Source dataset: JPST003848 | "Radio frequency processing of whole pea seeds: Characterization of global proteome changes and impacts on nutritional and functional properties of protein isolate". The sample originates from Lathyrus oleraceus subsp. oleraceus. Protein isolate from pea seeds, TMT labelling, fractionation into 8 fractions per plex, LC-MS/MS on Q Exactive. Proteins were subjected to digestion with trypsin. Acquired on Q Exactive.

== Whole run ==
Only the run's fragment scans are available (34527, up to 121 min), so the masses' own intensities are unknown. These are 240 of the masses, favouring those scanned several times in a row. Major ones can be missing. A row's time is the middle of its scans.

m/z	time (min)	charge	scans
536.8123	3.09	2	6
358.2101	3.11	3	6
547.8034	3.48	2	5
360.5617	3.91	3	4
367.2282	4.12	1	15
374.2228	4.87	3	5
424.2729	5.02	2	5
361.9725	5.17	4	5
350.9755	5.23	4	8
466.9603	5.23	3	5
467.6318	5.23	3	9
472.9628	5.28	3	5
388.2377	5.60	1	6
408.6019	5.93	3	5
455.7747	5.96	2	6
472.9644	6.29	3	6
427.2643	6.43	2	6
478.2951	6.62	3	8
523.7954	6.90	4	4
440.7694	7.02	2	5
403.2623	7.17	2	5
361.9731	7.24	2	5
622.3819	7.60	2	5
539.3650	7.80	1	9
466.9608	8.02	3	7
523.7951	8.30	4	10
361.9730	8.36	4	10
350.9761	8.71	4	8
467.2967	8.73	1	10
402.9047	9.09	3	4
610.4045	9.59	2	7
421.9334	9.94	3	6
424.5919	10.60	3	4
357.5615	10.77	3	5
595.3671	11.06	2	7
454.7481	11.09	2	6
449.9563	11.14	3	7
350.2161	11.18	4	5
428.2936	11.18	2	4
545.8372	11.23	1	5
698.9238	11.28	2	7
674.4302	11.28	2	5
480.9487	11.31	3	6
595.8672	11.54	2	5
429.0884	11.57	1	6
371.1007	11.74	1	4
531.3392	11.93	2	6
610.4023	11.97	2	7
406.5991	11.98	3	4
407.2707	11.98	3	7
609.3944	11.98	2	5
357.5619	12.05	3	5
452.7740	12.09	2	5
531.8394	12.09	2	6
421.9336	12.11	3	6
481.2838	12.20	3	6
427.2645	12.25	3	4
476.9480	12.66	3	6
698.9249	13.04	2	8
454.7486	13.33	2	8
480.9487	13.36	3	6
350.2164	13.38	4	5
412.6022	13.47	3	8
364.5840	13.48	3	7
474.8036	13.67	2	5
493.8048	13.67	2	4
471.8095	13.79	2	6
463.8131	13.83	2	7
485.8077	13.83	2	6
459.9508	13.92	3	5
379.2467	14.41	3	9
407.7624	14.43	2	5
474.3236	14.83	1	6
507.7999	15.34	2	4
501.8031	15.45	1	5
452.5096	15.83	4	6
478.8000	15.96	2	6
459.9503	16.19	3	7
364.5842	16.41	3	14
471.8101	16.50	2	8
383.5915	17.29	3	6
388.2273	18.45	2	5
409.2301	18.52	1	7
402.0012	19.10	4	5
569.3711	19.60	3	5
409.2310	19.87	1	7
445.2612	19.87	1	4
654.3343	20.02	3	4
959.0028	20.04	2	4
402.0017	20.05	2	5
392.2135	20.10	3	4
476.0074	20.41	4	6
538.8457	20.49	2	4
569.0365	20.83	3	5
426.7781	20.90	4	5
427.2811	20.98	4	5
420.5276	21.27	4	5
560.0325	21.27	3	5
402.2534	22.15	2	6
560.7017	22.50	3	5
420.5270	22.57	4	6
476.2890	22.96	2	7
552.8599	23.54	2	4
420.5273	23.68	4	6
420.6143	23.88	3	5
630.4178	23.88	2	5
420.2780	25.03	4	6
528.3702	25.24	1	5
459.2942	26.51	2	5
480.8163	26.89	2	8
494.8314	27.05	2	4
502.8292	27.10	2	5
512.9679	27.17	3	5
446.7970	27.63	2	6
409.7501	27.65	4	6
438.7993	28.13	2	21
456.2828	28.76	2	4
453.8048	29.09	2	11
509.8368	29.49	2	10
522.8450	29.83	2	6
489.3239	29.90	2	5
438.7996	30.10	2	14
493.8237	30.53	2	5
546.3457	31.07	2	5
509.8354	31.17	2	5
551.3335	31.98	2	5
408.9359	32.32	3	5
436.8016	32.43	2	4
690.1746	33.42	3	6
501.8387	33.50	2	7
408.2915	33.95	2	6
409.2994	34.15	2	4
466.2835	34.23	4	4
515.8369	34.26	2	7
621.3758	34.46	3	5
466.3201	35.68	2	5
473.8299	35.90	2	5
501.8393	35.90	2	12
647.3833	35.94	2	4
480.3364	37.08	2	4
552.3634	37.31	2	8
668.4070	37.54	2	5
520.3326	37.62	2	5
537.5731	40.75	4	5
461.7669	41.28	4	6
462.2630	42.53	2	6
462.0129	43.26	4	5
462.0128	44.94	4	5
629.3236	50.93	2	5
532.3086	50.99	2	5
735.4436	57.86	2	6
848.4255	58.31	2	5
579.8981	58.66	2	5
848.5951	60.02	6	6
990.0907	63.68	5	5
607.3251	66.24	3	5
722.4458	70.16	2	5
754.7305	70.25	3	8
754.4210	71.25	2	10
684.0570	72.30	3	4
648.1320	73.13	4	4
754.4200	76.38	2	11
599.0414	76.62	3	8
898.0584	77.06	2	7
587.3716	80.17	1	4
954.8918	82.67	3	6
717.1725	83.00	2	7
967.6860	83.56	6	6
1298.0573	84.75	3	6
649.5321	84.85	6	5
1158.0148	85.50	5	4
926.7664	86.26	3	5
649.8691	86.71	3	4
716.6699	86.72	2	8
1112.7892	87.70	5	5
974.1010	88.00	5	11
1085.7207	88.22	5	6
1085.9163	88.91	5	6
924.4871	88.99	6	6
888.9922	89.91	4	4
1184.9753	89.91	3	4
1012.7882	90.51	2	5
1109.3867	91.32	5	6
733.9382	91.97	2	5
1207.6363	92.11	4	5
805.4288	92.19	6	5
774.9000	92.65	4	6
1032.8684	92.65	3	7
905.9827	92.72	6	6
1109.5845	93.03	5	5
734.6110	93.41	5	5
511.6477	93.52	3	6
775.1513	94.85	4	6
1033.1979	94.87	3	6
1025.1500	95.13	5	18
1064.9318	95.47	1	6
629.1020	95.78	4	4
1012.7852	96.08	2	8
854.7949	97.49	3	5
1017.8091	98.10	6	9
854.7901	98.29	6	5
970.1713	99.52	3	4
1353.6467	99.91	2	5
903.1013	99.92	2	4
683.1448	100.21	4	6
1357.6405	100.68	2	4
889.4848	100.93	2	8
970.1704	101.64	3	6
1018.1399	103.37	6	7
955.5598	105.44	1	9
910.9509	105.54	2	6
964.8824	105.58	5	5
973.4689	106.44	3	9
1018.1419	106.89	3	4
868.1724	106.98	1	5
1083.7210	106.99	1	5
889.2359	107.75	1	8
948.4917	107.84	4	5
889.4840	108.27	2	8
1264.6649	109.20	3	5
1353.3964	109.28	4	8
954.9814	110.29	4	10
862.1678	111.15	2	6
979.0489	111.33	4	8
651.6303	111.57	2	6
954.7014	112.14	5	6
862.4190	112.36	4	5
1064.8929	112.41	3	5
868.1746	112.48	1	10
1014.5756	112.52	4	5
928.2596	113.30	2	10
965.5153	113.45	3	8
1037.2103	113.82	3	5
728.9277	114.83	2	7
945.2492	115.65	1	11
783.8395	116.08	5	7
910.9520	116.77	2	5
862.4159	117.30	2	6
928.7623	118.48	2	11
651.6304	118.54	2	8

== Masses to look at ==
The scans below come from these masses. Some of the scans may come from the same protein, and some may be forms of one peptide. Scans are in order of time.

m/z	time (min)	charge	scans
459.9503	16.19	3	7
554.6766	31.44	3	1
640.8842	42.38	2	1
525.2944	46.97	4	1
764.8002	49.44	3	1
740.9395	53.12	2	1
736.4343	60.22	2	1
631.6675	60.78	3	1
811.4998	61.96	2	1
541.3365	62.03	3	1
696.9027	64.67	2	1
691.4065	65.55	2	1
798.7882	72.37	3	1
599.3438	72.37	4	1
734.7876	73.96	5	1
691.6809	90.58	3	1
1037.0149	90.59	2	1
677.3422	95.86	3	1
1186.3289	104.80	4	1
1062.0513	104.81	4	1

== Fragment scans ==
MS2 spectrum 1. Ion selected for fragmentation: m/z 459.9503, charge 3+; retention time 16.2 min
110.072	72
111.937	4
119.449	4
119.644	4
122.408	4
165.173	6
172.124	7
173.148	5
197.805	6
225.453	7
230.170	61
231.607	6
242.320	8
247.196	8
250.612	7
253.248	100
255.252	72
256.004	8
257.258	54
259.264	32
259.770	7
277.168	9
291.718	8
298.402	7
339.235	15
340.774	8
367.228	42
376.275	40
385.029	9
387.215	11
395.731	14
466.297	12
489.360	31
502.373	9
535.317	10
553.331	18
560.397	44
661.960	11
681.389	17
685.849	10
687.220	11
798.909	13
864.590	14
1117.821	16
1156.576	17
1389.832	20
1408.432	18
Annotated peaks: immonium H (110.072), whole tag (230.170), b(3)++ (277.168), a(1) (339.235), b(1) (367.228), y(1) (376.275), b(2) (466.297), y(2) (489.360), b(3)-H2O (535.317), b(3) (553.331), y(3) (560.397), b(4) (681.389)
Top candidate: (+229.16)-HVSQHAIK(+229.16)
Estimated confidence: 0.99
Source protein: 40s ribosomal protein L44e (KIW84_072471, A0A9D4ZUE3)

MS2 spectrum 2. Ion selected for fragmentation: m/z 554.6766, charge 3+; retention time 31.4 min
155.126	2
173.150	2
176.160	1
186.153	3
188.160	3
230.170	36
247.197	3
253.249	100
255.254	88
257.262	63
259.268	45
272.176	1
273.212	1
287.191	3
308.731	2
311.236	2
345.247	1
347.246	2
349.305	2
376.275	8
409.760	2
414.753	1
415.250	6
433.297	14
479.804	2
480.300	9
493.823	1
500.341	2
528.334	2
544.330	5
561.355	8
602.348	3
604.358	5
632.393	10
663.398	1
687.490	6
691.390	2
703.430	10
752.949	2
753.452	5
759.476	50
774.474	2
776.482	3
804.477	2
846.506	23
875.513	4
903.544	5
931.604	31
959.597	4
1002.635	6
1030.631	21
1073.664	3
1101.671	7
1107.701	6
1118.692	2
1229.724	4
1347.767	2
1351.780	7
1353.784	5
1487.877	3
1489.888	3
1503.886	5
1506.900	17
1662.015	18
Annotated peaks: whole tag (230.170), b(1) (287.191), y(1) (376.275), b(4)-H2O++ (414.753), y(2) (433.297), b(5)++ (480.300), y(3)-NH3 (544.330), y(3) (561.355), y(4) (632.393), y(5) (703.430), b(3) (759.476), b(4) (846.506), y(7) (903.544), b(5) (959.597), a(6) (1002.635), b(6) (1030.631), a(7) (1073.664), b(7) (1101.671), b(8) (1229.724), precursor (1662.015)
Top candidate: (+229.16)-GK(+229.16)DSIAAQGK(+229.16)
Estimated confidence: 0.99
Source protein: 40s ribosomal protein L44e (KIW84_072471, A0A9D4ZUE3)

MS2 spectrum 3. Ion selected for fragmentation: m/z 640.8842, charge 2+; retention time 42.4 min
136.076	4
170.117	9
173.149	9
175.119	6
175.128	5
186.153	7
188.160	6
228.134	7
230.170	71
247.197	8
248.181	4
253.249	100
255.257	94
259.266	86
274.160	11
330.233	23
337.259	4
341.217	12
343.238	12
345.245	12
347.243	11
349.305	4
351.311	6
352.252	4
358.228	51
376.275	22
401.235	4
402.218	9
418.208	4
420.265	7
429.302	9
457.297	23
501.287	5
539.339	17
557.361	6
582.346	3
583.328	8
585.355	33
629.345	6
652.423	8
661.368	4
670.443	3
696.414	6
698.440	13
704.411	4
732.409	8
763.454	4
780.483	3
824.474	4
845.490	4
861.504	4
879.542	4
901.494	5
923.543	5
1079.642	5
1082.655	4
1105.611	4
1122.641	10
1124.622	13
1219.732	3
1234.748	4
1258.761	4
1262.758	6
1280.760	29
Annotated peaks: immonium Y (136.076), whole tag (230.170), a(2) (330.233), b(2) (358.228), y(1) (376.275), a(3) (429.302), b(3) (457.297), y(2) (539.339), y(5) (824.474), y(6) (923.543), precursor (1280.760)
Top candidate: (+229.16)-AGVGEVYK(+229.16)
Estimated confidence: 0.45
Source protein: Uncharacterized protein (KIW84_022253, A0A9D4YA57), if the peptide is right

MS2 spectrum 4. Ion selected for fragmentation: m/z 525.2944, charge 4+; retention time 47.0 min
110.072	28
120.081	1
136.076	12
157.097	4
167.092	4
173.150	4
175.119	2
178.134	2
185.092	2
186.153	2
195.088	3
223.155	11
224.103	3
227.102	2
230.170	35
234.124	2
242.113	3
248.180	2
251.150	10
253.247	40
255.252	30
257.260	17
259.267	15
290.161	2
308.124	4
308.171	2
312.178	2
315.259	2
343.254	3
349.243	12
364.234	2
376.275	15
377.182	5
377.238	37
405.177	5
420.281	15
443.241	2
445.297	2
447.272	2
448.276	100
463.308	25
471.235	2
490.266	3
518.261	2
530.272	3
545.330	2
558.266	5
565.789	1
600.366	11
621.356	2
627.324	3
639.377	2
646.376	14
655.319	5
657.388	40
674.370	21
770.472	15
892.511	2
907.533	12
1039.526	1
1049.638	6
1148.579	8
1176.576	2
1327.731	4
Annotated peaks: immonium H (110.072), immonium F (120.081), immonium Y (136.076), int PS-CO (157.097), int GH-CO (167.092), int PS (185.092), int GH (195.088), y(2)-H2O++ (223.155), int PSG-H2O (224.103), int PE (227.102), whole tag (230.170), int PSG (242.113), int LH (251.150), int SGY (308.124), int HIG (308.171), a(1) (349.243), int LHI (364.234), y(1) (376.275), b(1) (377.238), int PSGY (405.177), a(2) (420.281), y(2)-H2O (445.297), b(2) (448.276), y(2) (463.308), int GYLH (471.235), int PSGYL (518.261), b(3) (545.330), y(3) (600.366), y(4)-H2O (639.377), a(4) (646.376), int PSGYLH (655.319), y(4) (657.388), b(4) (674.370), y(5) (770.472), y(6) (907.533), y(10) (1327.731)
Top candidate: (+229.16)-FAPEPSGYLHIGHSK(+229.16)
Estimated confidence: 0.99
Source protein: glutamate--tRNA ligase (KIW84_064246, A0A9D4WDU0)

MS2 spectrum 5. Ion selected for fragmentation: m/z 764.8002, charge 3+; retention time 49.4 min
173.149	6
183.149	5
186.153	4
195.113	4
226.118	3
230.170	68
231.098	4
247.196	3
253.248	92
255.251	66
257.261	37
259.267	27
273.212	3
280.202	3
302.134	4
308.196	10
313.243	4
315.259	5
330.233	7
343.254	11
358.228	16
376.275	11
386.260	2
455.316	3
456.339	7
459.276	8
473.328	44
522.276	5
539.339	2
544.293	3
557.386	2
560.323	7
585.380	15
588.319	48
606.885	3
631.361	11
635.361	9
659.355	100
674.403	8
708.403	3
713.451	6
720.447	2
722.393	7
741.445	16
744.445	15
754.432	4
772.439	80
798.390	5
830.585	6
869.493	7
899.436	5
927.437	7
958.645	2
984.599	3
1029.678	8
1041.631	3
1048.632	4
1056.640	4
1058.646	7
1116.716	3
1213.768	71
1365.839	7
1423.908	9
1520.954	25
Annotated peaks: int PP (195.113), whole tag (230.170), int TE (231.098), int TEA (302.134), int LPP (308.196), a(1) (330.233), b(1) (358.228), y(1) (376.275), y(2)-H2O (455.316), b(2) (459.276), y(2) (473.328), a(3) (560.323), b(3) (588.319), a(4) (631.361), b(4) (659.355), int PSAQK(+229.16) (741.445), a(5) (744.445), b(5)-H2O (754.432), b(5) (772.439), y(3) (830.585), b(6) (869.493), y(4) (958.645), y(5) (1029.678), y(6) (1116.716), y(7) (1213.768), y(9) (1423.908), y(10) (1520.954)
Top candidate: (+229.16)-QTEALPPIPSAQK(+229.16)PK(+229.16)
Estimated confidence: 0.99
Source protein: Elongation factor 1-gamma (KIW84_015908, A0A9D5BRZ7)

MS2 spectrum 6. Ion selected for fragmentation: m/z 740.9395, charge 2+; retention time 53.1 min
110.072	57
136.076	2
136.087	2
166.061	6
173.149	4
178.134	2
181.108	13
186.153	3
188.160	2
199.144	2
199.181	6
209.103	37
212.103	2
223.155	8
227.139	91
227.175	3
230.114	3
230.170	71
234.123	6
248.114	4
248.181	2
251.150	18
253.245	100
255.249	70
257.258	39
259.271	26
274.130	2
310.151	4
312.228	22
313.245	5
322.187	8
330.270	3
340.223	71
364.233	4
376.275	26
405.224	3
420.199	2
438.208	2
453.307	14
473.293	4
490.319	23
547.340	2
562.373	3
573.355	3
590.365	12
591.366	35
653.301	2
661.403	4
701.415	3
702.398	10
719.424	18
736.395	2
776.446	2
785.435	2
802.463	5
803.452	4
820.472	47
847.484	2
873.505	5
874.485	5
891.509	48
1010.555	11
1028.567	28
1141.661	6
Annotated peaks: immonium H (110.072), int HA-CO (181.108), a(2) (199.144), int LI-CO (199.181), int HA (209.103), int TQ-H2O (212.103), int LH-CO (223.155), b(2) (227.139), int LI (227.175), int TQ (230.114), whole tag (230.170), int LH (251.150), int HAT (310.151), a(3) (312.228), int LHA (322.187), b(3) (340.223), int ILH (364.233), y(1) (376.275), int HATQ (438.208), b(4) (453.307), y(2)-NH3 (473.293), y(2) (490.319), a(5) (562.373), y(3)-H2O (573.355), b(5) (590.365), y(3) (591.366), b(6) (661.403), y(4)-H2O (701.415), y(4)-NH3 (702.398), y(4) (719.424), y(5)-H2O (802.463), y(5)-NH3 (803.452), y(5) (820.472), y(6)-H2O (873.505), y(6)-NH3 (874.485), y(6) (891.509), y(7)-H2O (1010.555), y(7) (1028.567), y(8) (1141.661)
Top candidate: (+42.01)-ALILHATQTNK(+229.16)
Estimated confidence: 0.99
Source protein: Elongation factor 1-gamma (KIW84_015908, A0A9D5BRZ7)

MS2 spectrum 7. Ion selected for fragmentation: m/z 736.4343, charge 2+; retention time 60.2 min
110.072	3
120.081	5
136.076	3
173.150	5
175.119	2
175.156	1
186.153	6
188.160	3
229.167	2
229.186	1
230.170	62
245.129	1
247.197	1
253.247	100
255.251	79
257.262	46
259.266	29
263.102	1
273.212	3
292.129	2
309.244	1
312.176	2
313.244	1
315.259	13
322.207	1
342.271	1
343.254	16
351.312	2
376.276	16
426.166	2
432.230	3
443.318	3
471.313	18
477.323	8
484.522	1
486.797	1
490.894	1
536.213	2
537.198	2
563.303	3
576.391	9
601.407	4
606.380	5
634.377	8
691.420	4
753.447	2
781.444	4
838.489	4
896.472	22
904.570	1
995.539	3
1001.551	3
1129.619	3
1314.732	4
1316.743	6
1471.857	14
Annotated peaks: immonium F (120.081), immonium Y (136.076), whole tag (230.170), a(1) (315.259), b(1) (343.254), y(1) (376.276), int YFD (426.166), a(2) (443.318), b(2) (471.313), y(2) (477.323), y(3) (576.391), a(3) (606.380), b(3) (634.377), y(4) (691.420), a(4) (753.447), b(4) (781.444), y(5) (838.489), b(5) (896.472), b(6) (995.539), y(6) (1001.551), y(7) (1129.619), precursor (1471.857)
Top candidate: (+229.16)-LQYFDVTK(+229.16)
Estimated confidence: 0.99
Source protein: Phospholipase D (KIW84_077038, A0A9D5A072)

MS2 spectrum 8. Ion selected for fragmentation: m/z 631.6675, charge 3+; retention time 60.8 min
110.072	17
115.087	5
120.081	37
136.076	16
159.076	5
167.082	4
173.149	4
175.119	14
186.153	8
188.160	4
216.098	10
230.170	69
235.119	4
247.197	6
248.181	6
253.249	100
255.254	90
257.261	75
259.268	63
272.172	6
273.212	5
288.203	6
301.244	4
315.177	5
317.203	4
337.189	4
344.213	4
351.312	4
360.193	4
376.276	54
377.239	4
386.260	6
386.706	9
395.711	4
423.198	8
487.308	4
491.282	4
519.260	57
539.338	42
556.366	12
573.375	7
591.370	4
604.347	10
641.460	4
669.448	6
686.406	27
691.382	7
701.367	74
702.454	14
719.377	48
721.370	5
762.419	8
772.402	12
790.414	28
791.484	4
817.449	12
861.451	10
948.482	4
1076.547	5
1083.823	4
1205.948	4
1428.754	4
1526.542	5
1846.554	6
Annotated peaks: immonium F (120.081), immonium Y (136.076), whole tag (230.170), b(1) (317.203), y(1) (376.276), b(3) (519.260), y(2) (539.338), y(3) (686.406), a(5) (691.382), b(5)-H2O (701.367), b(5) (719.377), a(6) (762.419), b(6)-H2O (772.402), b(6) (790.414), y(4) (817.449), b(7) (861.451), b(8) (948.482), b(9) (1076.547)
Top candidate: (+229.16)-SSDLSAASQMFYK(+229.16)
Estimated confidence: 0.99
Source protein: VAMP-like protein ykt61 (KIW84_041869, A0A9D5AM03)

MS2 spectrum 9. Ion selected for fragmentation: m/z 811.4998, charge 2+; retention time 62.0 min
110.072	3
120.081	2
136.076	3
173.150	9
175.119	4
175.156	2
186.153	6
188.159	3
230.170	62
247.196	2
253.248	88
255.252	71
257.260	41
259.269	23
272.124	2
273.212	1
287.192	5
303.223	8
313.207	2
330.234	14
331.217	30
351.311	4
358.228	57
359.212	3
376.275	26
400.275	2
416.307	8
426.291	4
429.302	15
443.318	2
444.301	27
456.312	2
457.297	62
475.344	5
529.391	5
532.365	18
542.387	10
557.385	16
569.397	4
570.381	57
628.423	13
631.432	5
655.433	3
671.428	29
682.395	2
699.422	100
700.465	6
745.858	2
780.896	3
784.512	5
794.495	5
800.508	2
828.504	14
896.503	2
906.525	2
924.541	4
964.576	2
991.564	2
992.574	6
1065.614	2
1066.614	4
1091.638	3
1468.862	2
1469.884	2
Annotated peaks: immonium Y (136.076), whole tag (230.170), int AAE (272.124), a(1) (303.223), b(1) (331.217), y(1) (376.275), a(2) (416.307), b(2)-H2O (426.291), b(2) (444.301), y(2) (475.344), a(3) (529.391), y(3) (532.365), b(3) (557.385), b(4) (628.423), y(4) (631.432), y(5) (794.495), a(6) (800.508), b(6) (828.504), b(7) (991.564), y(8) (1065.614)
Top candidate: (+229.16)-TLIAAEYVGVK(+229.16)
Estimated confidence: 0.99
Source protein: Elongation factor 1-gamma (KIW84_015908, A0A9D5BRZ7)

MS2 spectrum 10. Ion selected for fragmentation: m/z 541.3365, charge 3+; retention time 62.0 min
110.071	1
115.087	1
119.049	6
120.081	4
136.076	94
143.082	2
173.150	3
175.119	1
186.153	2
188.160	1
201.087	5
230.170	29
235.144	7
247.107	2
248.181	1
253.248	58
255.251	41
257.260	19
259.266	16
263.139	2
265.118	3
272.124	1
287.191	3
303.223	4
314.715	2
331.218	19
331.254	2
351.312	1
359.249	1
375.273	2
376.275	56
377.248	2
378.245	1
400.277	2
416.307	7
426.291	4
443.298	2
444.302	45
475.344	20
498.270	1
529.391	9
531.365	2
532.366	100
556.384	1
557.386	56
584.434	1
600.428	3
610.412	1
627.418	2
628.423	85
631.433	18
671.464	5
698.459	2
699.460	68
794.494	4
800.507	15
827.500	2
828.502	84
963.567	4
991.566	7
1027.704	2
The same neutral mass as scan 9, in a different charge state and at about the same time. The peaks in common include that scan's b(4), b(6), b(7), y(1), y(2), y(3), y(4) and y(5).
Annotated peaks: int AA-CO (115.087), immonium Y (136.076), int AA (143.082), int AE (201.087), whole tag (230.170), int YV-CO (235.144), int YV (263.139), int AAE (272.124), a(1) (303.223), b(1) (331.218), y(1)-NH3 (359.249), y(1) (376.275), a(2) (416.307), b(2)-H2O (426.291), b(2) (444.302), y(2) (475.344), a(3) (529.391), y(3) (532.366), b(3) (557.386), a(4) (600.428), b(4)-H2O (610.412), b(4) (628.423), y(4) (631.433), a(5) (671.464), b(5) (699.460), y(5) (794.494), a(6) (800.507), b(6) (828.502), a(7) (963.567), b(7) (991.566)
Top candidate: (+229.16)-TLIAAEYVGVK(+229.16)
Estimated confidence: 0.99
Source protein: Elongation factor 1-gamma (KIW84_015908, A0A9D5BRZ7)

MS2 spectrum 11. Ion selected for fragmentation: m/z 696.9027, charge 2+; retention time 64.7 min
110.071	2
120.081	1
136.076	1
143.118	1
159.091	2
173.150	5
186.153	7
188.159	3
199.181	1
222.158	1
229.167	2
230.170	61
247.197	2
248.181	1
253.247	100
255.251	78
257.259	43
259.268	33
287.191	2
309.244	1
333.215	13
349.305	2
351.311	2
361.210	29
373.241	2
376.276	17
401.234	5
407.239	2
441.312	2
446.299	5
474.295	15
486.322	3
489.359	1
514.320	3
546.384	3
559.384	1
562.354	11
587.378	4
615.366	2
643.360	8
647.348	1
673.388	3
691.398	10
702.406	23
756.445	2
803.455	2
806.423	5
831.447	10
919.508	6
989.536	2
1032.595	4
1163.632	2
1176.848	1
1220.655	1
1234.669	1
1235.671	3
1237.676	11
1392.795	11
Annotated peaks: immonium W (159.091), whole tag (230.170), a(1) (333.215), b(1) (361.210), y(1) (376.276), a(2) (446.299), b(2) (474.295), a(3) (559.384), y(2) (562.354), b(3) (587.378), y(3)-H2O (673.388), y(3) (691.398), b(4) (702.406), a(5) (803.455), y(4) (806.423), b(5) (831.447), y(5) (919.508), y(6) (1032.595), precursor (1392.795)
Top candidate: (+229.16)-MILDEWK(+229.16)
Estimated confidence: 0.99
Source protein: Elongation factor 1-gamma (KIW84_015908, A0A9D5BRZ7)

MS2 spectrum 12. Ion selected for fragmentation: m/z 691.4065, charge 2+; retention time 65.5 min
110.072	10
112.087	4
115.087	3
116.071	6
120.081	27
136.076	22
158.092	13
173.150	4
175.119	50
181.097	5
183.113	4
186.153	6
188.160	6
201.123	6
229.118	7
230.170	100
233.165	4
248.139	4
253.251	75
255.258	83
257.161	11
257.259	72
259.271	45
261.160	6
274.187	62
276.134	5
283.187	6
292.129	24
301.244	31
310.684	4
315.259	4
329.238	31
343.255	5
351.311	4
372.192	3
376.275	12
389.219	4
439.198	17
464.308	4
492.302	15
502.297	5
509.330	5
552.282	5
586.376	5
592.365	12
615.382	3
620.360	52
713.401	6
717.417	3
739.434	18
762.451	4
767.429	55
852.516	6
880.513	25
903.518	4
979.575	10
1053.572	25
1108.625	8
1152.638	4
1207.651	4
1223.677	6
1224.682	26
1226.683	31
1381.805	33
Annotated peaks: immonium R-NH3 (112.087), immonium F (120.081), immonium Y (136.076), y(1)-NH3 (158.092), y(1) (175.119), int VE-CO (201.123), int VE (229.118), whole tag (230.170), int FI-CO (233.165), int QF-CO (248.139), y(2)-NH3 (257.161), int FI (261.160), y(2) (274.187), int QF (276.134), int YQ (292.129), a(1) (301.244), b(1) (329.238), int QFI (389.219), int YQF (439.198), a(2) (464.308), b(2) (492.302), y(4) (502.297), int YQFI (552.282), a(3) (592.365), y(5) (615.382), b(3) (620.360), a(4) (739.434), y(6) (762.451), b(4) (767.429), a(5) (852.516), b(5) (880.513), b(6) (979.575), y(8) (1053.572), b(7) (1108.625), precursor (1381.805)
Top candidate: (+229.16)-VYQFIVEVR
Estimated confidence: 0.99
Source protein: a variant or close relative of Glutathione S-transferase (KIW84_010133, A0A9D4YMK6)

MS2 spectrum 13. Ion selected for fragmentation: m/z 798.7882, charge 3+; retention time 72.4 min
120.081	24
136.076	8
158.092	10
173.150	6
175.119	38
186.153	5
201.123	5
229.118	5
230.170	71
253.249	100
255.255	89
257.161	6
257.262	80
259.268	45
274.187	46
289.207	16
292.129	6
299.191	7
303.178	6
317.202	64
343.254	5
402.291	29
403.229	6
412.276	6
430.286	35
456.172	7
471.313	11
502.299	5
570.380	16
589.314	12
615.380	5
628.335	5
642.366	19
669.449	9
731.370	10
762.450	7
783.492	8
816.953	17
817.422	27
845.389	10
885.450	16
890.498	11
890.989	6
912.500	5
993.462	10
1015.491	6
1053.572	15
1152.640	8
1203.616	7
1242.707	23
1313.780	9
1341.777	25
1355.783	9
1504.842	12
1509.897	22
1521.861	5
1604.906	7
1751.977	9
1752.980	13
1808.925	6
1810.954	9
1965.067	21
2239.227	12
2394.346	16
Compared with scan 12, the neutral mass is about 1012.54 Da heavier. Recurring here: that scan's y(1), y(2), y(4), y(5), y(6) and y(8). Moved by the same mass: that scan's b(1) to 1341.777 (b(8) here), b(2) to 1504.842 (b(9) here).
Annotated peaks: immonium F (120.081), immonium Y (136.076), y(1)-NH3 (158.092), y(1) (175.119), int VE-CO (201.123), int VE (229.118), whole tag (230.170), y(2)-NH3 (257.161), y(2) (274.187), a(1) (289.207), int YQ (292.129), y(5)-H2O++ (299.191), b(1) (317.202), a(2) (402.291), y(3) (403.229), b(2)-H2O (412.276), b(2) (430.286), int PDQD (456.172), y(4) (502.299), y(5) (615.380), b(4) (642.366), y(6) (762.450), b(10)++ (816.953), b(6) (885.450), int PDQDK(+229.16)V (912.500), y(8) (1053.572), y(9) (1152.640), b(7) (1242.707), a(8) (1313.780), b(8) (1341.777), b(9) (1504.842), y(10) (1509.897), y(12) (1752.980), y(14) (1965.067), precursor (2394.346)
Top candidate: (+229.16)-SIPDQDK(+229.16)VYQFIVEVR
Estimated confidence: 0.99
Source protein: a variant or close relative of Glutathione S-transferase (KIW84_010133, A0A9D4YMK6)

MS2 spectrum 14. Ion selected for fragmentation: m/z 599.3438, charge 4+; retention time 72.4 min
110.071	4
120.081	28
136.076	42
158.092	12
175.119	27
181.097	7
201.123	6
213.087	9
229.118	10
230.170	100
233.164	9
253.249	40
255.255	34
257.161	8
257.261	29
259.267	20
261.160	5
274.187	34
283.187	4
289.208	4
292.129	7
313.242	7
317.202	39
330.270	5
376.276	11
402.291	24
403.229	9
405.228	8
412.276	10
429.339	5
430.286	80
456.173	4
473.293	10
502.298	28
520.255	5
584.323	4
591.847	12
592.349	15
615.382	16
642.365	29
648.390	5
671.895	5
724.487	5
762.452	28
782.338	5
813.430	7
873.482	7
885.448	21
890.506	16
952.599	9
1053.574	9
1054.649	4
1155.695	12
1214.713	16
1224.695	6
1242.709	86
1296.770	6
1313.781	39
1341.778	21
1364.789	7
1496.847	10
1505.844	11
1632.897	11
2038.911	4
The same neutral mass as scan 13, at another charge and at about the same time. The peaks in common include that scan's b(8), y(1), y(2), y(3), y(4), y(5), y(6) and y(8).
Annotated peaks: immonium F (120.081), immonium Y (136.076), y(1)-NH3 (158.092), y(1) (175.119), int VE-CO (201.123), int PD (213.087), int VE (229.118), whole tag (230.170), int FI-CO (233.164), y(2)-NH3 (257.161), int FI (261.160), y(2) (274.187), a(1) (289.208), int YQ (292.129), b(1) (317.202), a(2) (402.291), y(3) (403.229), b(2)-H2O (412.276), b(2) (430.286), int PDQD (456.173), int DK(+229.16) (473.293), y(4) (502.298), y(5) (615.382), b(4) (642.365), y(6) (762.452), int PDQDK(+229.16) (813.430), y(7)-NH3 (873.482), b(6) (885.448), y(7) (890.506), y(8) (1053.574), a(7) (1214.713), b(7)-H2O (1224.695), b(7) (1242.709), a(8) (1313.781), b(8) (1341.778), b(10) (1632.897)
Top candidate: (+229.16)-SIPDQDK(+229.16)VYQFIVEVR
Estimated confidence: 0.99
Source protein: a variant or close relative of Glutathione S-transferase (KIW84_010133, A0A9D4YMK6)

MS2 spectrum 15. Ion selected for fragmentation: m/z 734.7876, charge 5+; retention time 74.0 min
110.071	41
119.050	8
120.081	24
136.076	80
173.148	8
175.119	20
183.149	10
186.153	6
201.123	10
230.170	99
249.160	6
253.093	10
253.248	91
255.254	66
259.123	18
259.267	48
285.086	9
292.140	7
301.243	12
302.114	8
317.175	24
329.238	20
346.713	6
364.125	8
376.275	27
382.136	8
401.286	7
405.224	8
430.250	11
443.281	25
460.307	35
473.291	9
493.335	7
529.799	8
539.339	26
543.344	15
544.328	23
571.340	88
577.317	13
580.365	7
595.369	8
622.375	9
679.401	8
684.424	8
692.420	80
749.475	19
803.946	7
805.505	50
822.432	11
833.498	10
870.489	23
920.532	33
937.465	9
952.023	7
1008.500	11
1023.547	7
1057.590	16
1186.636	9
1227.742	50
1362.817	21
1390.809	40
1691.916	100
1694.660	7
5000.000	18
Annotated peaks: immonium H (110.071), immonium Y (136.076), y(1) (175.119), int SL (201.123), whole tag (230.170), int HD (253.093), int PGH (292.140), a(1) (301.243), int WD (302.114), b(1) (329.238), y(6)++ (346.713), int EHD-H2O (364.125), int EHD (382.136), y(3) (401.286), int LPGH (405.224), b(2) (443.281), int DK(+229.16) (473.291), a(3) (543.344), int ADK(+229.16) (544.328), b(3) (571.340), y(5) (595.369), b(4) (684.424), y(6) (692.420), y(7) (805.505), int DK(+229.16)YW (822.432), b(6) (870.489), y(8) (920.532), y(9) (1057.590), y(10) (1186.636), b(7) (1227.742), a(8) (1362.817), b(8) (1390.809), b(10) (1691.916)
Top candidate: (+229.16)-VNQIADK(+229.16)YWDLYSNDSLEHDLPGHLLR
Estimated confidence: 0.99
Source protein: Phospholipase D (KIW84_077038, A0A9D5A072)

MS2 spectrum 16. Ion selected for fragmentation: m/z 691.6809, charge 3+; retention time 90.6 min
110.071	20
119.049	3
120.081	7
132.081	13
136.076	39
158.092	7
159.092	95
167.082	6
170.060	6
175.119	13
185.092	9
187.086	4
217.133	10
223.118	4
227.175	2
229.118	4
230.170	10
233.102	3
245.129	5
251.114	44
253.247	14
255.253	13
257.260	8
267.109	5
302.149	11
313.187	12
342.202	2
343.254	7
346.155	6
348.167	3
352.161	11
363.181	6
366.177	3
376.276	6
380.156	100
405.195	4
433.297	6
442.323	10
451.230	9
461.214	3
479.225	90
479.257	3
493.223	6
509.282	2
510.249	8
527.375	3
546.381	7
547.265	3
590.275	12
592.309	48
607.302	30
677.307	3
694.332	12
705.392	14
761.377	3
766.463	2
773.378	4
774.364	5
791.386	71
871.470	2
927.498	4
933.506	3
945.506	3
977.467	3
Annotated peaks: immonium H (110.071), immonium F (120.081), immonium Y (136.076), y(1)-NH3 (158.092), immonium W (159.092), int PS-H2O (167.082), y(1) (175.119), int PS (185.092), int PF-CO (217.133), a(2) (223.118), int IL (227.175), int EV (229.118), b(2)-H2O (233.102), int PF (245.129), b(2) (251.114), int HE (267.109), int PFG (302.149), int EVI (342.202), y(3)-NH3 (346.155), int HEV-H2O (348.167), a(3) (352.161), y(3) (363.181), int HEV (366.177), b(3) (380.156), a(4) (451.230), b(4)-H2O (461.214), b(4) (479.225), int HEVI (479.257), y(4)-NH3 (493.223), y(4) (510.249), y(5)-NH3 (590.275), b(5) (592.309), y(5) (607.302), y(6)-NH3 (677.307), y(6) (694.332), b(6) (705.392), y(7)-H2O (773.378), y(7)-NH3 (774.364), y(7) (791.386), b(8) (933.506), y(8) (977.467)
Top candidate: (+42.01)-AHEVILLDYWPSPFGMR
Estimated confidence: 0.99
Source protein: a variant or close relative of Glutathione S-transferase (KIW84_010133, A0A9D4YMK6)

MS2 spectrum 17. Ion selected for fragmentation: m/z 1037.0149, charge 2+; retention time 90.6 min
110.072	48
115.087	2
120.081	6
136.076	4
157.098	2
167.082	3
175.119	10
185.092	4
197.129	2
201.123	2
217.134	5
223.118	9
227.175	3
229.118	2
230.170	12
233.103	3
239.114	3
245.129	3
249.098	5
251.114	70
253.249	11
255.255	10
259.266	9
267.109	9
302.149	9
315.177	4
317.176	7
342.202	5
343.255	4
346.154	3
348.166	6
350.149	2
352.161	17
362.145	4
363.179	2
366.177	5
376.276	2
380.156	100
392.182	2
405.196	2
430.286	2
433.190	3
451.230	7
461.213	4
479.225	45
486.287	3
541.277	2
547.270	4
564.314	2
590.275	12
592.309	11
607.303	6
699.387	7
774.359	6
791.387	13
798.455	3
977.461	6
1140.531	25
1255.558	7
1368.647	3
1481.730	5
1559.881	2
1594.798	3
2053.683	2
The same neutral mass as scan 16, at another charge and at about the same time. Recurring here: that scan's b(3), b(4), b(5), y(1), y(3), y(5), y(7) and y(8).
Annotated peaks: immonium H (110.072), immonium F (120.081), immonium Y (136.076), int PS-CO (157.098), int PS-H2O (167.082), y(1) (175.119), int PS (185.092), int EV-CO (201.123), int PF-CO (217.134), a(2) (223.118), int IL (227.175), int EV (229.118), b(2)-H2O (233.103), int HE-CO (239.114), int PF (245.129), int HE-H2O (249.098), b(2) (251.114), int HE (267.109), int PFG (302.149), int EVI (342.202), y(3)-NH3 (346.154), int HEV-H2O (348.166), int YW (350.149), a(3) (352.161), b(3)-H2O (362.145), y(3) (363.179), int HEV (366.177), b(3) (380.156), int LDY (392.182), int PFGM (433.190), a(4) (451.230), b(4)-H2O (461.213), b(4) (479.225), a(5) (564.314), y(5)-NH3 (590.275), b(5) (592.309), y(5) (607.303), y(7)-NH3 (774.359), y(7) (791.387), y(8) (977.461), y(9) (1140.531), y(10) (1255.558), y(11) (1368.647), y(12) (1481.730), y(13) (1594.798)
Top candidate: (+42.01)-AHEVILLDYWPSPFGMR
Estimated confidence: 0.99
Source protein: a variant or close relative of Glutathione S-transferase (KIW84_010133, A0A9D4YMK6)

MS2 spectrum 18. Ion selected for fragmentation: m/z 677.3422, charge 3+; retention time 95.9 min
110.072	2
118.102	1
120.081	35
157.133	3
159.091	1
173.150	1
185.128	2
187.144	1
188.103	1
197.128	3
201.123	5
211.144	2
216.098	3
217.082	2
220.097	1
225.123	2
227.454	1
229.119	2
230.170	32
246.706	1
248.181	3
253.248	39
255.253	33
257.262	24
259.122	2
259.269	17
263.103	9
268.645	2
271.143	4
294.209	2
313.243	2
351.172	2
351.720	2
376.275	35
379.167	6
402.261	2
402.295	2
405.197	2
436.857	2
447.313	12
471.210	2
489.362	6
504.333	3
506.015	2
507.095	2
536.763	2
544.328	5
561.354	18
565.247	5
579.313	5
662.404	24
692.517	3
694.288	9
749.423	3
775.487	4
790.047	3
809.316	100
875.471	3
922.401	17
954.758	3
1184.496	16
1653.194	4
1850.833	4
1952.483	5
Annotated peaks: immonium F (120.081), int AI-CO (157.133), immonium W (159.091), int AI (185.128), int TN-CO (188.103), int DI-CO (201.123), int TN (216.098), int DI (229.119), whole tag (230.170), int FD (263.103), a(1) (351.172), y(1) (376.275), b(1) (379.167), y(2) (447.313), y(3)-NH3 (544.328), y(3) (561.354), b(2) (565.247), y(4) (662.404), b(3) (694.288), y(5) (775.487), b(4) (809.316), b(5) (922.401), b(7) (1184.496)
Top candidate: [+229.1629]-C[+45.9877]WEDIFDAITNAK[+229.1629]
Estimated confidence: 0.90
Source protein: Phospholipase D (KIW84_077038, A0A9D5A072)

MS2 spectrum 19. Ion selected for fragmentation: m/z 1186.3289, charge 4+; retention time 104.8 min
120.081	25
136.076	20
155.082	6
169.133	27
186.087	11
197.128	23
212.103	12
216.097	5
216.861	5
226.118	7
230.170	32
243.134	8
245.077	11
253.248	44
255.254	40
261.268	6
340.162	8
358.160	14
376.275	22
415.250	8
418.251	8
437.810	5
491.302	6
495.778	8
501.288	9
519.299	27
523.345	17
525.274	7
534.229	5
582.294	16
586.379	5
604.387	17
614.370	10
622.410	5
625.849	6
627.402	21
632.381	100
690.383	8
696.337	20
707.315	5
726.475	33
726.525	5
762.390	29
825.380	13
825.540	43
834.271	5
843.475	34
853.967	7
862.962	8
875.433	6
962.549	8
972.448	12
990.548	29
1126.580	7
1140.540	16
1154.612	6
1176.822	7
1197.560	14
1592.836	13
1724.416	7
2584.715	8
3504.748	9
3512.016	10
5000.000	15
Annotated peaks: immonium F (120.081), immonium Y (136.076), int GP (155.082), int PV-CO (169.133), int GQ (186.087), int PV (197.128), int PN (212.103), int SQ (216.097), int GPA (226.118), whole tag (230.170), int EL (243.134), int DE (245.077), y(4)-NH3++ (340.162), int IDE (358.160), y(1) (376.275), b(2) (418.251), a(3) (491.302), b(3)-H2O (501.288), b(3) (519.299), y(2) (525.274), y(3) (582.294), a(4) (604.387), b(4)-H2O (614.370), b(4) (632.381), y(4) (696.337), int PNFYGQ (707.315), y(5) (825.380), b(6) (843.475), a(7) (962.549), y(6) (972.448), b(7) (990.548), y(19)-H2O++ (1126.580), y(8) (1140.540), y(9) (1197.560)
Top candidate: [+229.1629]-TSTLPNFYGQNAFETSQIDELLEYAPVLSSGPAFENGC[+45.9877]K[+229.1629]
Estimated confidence: 0.90
Source protein: glutamate--tRNA ligase (KIW84_064246, A0A9D4WDU0)

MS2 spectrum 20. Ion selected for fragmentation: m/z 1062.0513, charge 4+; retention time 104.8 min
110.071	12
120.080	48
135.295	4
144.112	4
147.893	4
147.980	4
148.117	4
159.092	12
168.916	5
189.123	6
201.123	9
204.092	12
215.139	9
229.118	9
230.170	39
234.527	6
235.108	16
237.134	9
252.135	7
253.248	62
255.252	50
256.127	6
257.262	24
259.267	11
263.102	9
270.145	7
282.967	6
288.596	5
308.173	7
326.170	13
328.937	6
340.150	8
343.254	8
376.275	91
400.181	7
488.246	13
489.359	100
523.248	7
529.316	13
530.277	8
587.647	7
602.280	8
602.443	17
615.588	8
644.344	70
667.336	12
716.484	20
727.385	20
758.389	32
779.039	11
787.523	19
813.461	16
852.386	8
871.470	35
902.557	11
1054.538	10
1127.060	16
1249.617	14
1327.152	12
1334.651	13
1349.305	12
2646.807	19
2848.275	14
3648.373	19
Annotated peaks: immonium H (110.071), immonium F (120.080), immonium W (159.092), int SL (201.123), int ID (229.118), whole tag (230.170), int FS (235.108), int HV (237.134), int DF (263.102), int AHV (308.173), int PID (326.170), b(1) (343.254), y(1) (376.275), y(2) (489.359), b(3) (529.316), y(3) (602.443), b(4) (644.344), y(4) (716.484), b(5) (758.389), y(5) (787.523), b(6) (871.470), y(6) (902.557), b(19)++ (1127.060), b(10) (1249.617)
Top candidate: (+229.16)-LGEN(+0.98)NLFGSSPIDQAHVDQWIDFSSLEIDANLLK(+229.16)
Estimated confidence: 0.90
Source protein: Elongation factor 1-gamma (KIW84_015908, A0A9D5BRZ7)

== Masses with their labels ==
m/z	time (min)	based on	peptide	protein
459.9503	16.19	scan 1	(+229.16)-HVSQHAIK(+229.16)	40s ribosomal protein L44e (A0A9D4ZUE3)
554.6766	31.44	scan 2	(+229.16)-GK(+229.16)DSIAAQGK(+229.16)	40s ribosomal protein L44e (A0A9D4ZUE3)
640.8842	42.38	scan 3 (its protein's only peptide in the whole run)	(+229.16)-AGVGEVYK(+229.16) (only a guess)	Uncharacterized protein (A0A9D4YA57), if the peptide is right (rests on one peptide)
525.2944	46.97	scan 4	(+229.16)-FAPEPSGYLHIGHSK(+229.16)	glutamate--tRNA ligase (A0A9D4WDU0)
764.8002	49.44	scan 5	(+229.16)-QTEALPPIPSAQK(+229.16)PK(+229.16)	Elongation factor 1-gamma (A0A9D5BRZ7)
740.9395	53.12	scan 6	(+42.01)-ALILHATQTNK(+229.16)	Elongation factor 1-gamma (A0A9D5BRZ7)
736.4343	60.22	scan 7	(+229.16)-LQYFDVTK(+229.16)	Phospholipase D (A0A9D5A072)
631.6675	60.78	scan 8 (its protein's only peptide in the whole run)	(+229.16)-SSDLSAASQMFYK(+229.16)	VAMP-like protein ykt61 (A0A9D5AM03) (rests on one peptide)
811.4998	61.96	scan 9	(+229.16)-TLIAAEYVGVK(+229.16)	Elongation factor 1-gamma (A0A9D5BRZ7)
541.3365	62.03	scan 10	(+229.16)-TLIAAEYVGVK(+229.16)	Elongation factor 1-gamma (A0A9D5BRZ7)
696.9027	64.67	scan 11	(+229.16)-MILDEWK(+229.16)	Elongation factor 1-gamma (A0A9D5BRZ7)
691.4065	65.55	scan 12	(+229.16)-VYQFIVEVR	a variant or close relative of Glutathione S-transferase (A0A9D4YMK6)
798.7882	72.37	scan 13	(+229.16)-SIPDQDK(+229.16)VYQFIVEVR	a variant or close relative of Glutathione S-transferase (A0A9D4YMK6)
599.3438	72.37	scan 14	(+229.16)-SIPDQDK(+229.16)VYQFIVEVR	a variant or close relative of Glutathione S-transferase (A0A9D4YMK6)
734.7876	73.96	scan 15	(+229.16)-VNQIADK(+229.16)YWDLYSNDSLEHDLPGHLLR	Phospholipase D (A0A9D5A072)
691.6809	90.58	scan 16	(+42.01)-AHEVILLDYWPSPFGMR	a variant or close relative of Glutathione S-transferase (A0A9D4YMK6)
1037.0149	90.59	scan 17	(+42.01)-AHEVILLDYWPSPFGMR	a variant or close relative of Glutathione S-transferase (A0A9D4YMK6)
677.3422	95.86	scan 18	[+229.1629]-C[+45.9877]WEDIFDAITNAK[+229.1629]	Phospholipase D (A0A9D5A072)
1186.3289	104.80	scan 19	[+229.1629]-TSTLPNFYGQNAFETSQIDELLEYAPVLSSGPAFENGC[+45.9877]K[+229.1629]	glutamate--tRNA ligase (A0A9D4WDU0)
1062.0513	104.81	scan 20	(+229.16)-LGEN(+0.98)NLFGSSPIDQAHVDQWIDFSSLEIDANLLK(+229.16)	Elongation factor 1-gamma (A0A9D5BRZ7)

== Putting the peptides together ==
- Scans 1 and 2: 2 peptides of 40s ribosomal protein L44e (KIW84_072471, A0A9D4ZUE3). These scans cover residues 59-68 and 107-114 of its 133 residues.
- Scans 4 and 19: 2 peptides of glutamate--tRNA ligase (KIW84_064246, A0A9D4WDU0). These scans cover residues 63-101 and 229-243 of its 733 residues.
- Scans 5, 6, 9, 10, 11 and 20: 5 peptides of Elongation factor 1-gamma (KIW84_015908, A0A9D5BRZ7). These scans cover residues 2-12, 17-27, 77-110, 207-221 and 268-274 of its 416 residues.
- Scans 7, 15 and 18: 3 peptides of Phospholipase D (KIW84_077038, A0A9D5A072). These scans cover residues 146-153, 211-223 and 742-768 of its 809 residues.
- Scans 12, 13, 14, 16 and 17: 3 peptides of Glutathione S-transferase (KIW84_010133, A0A9D4YMK6) or of its close relatives.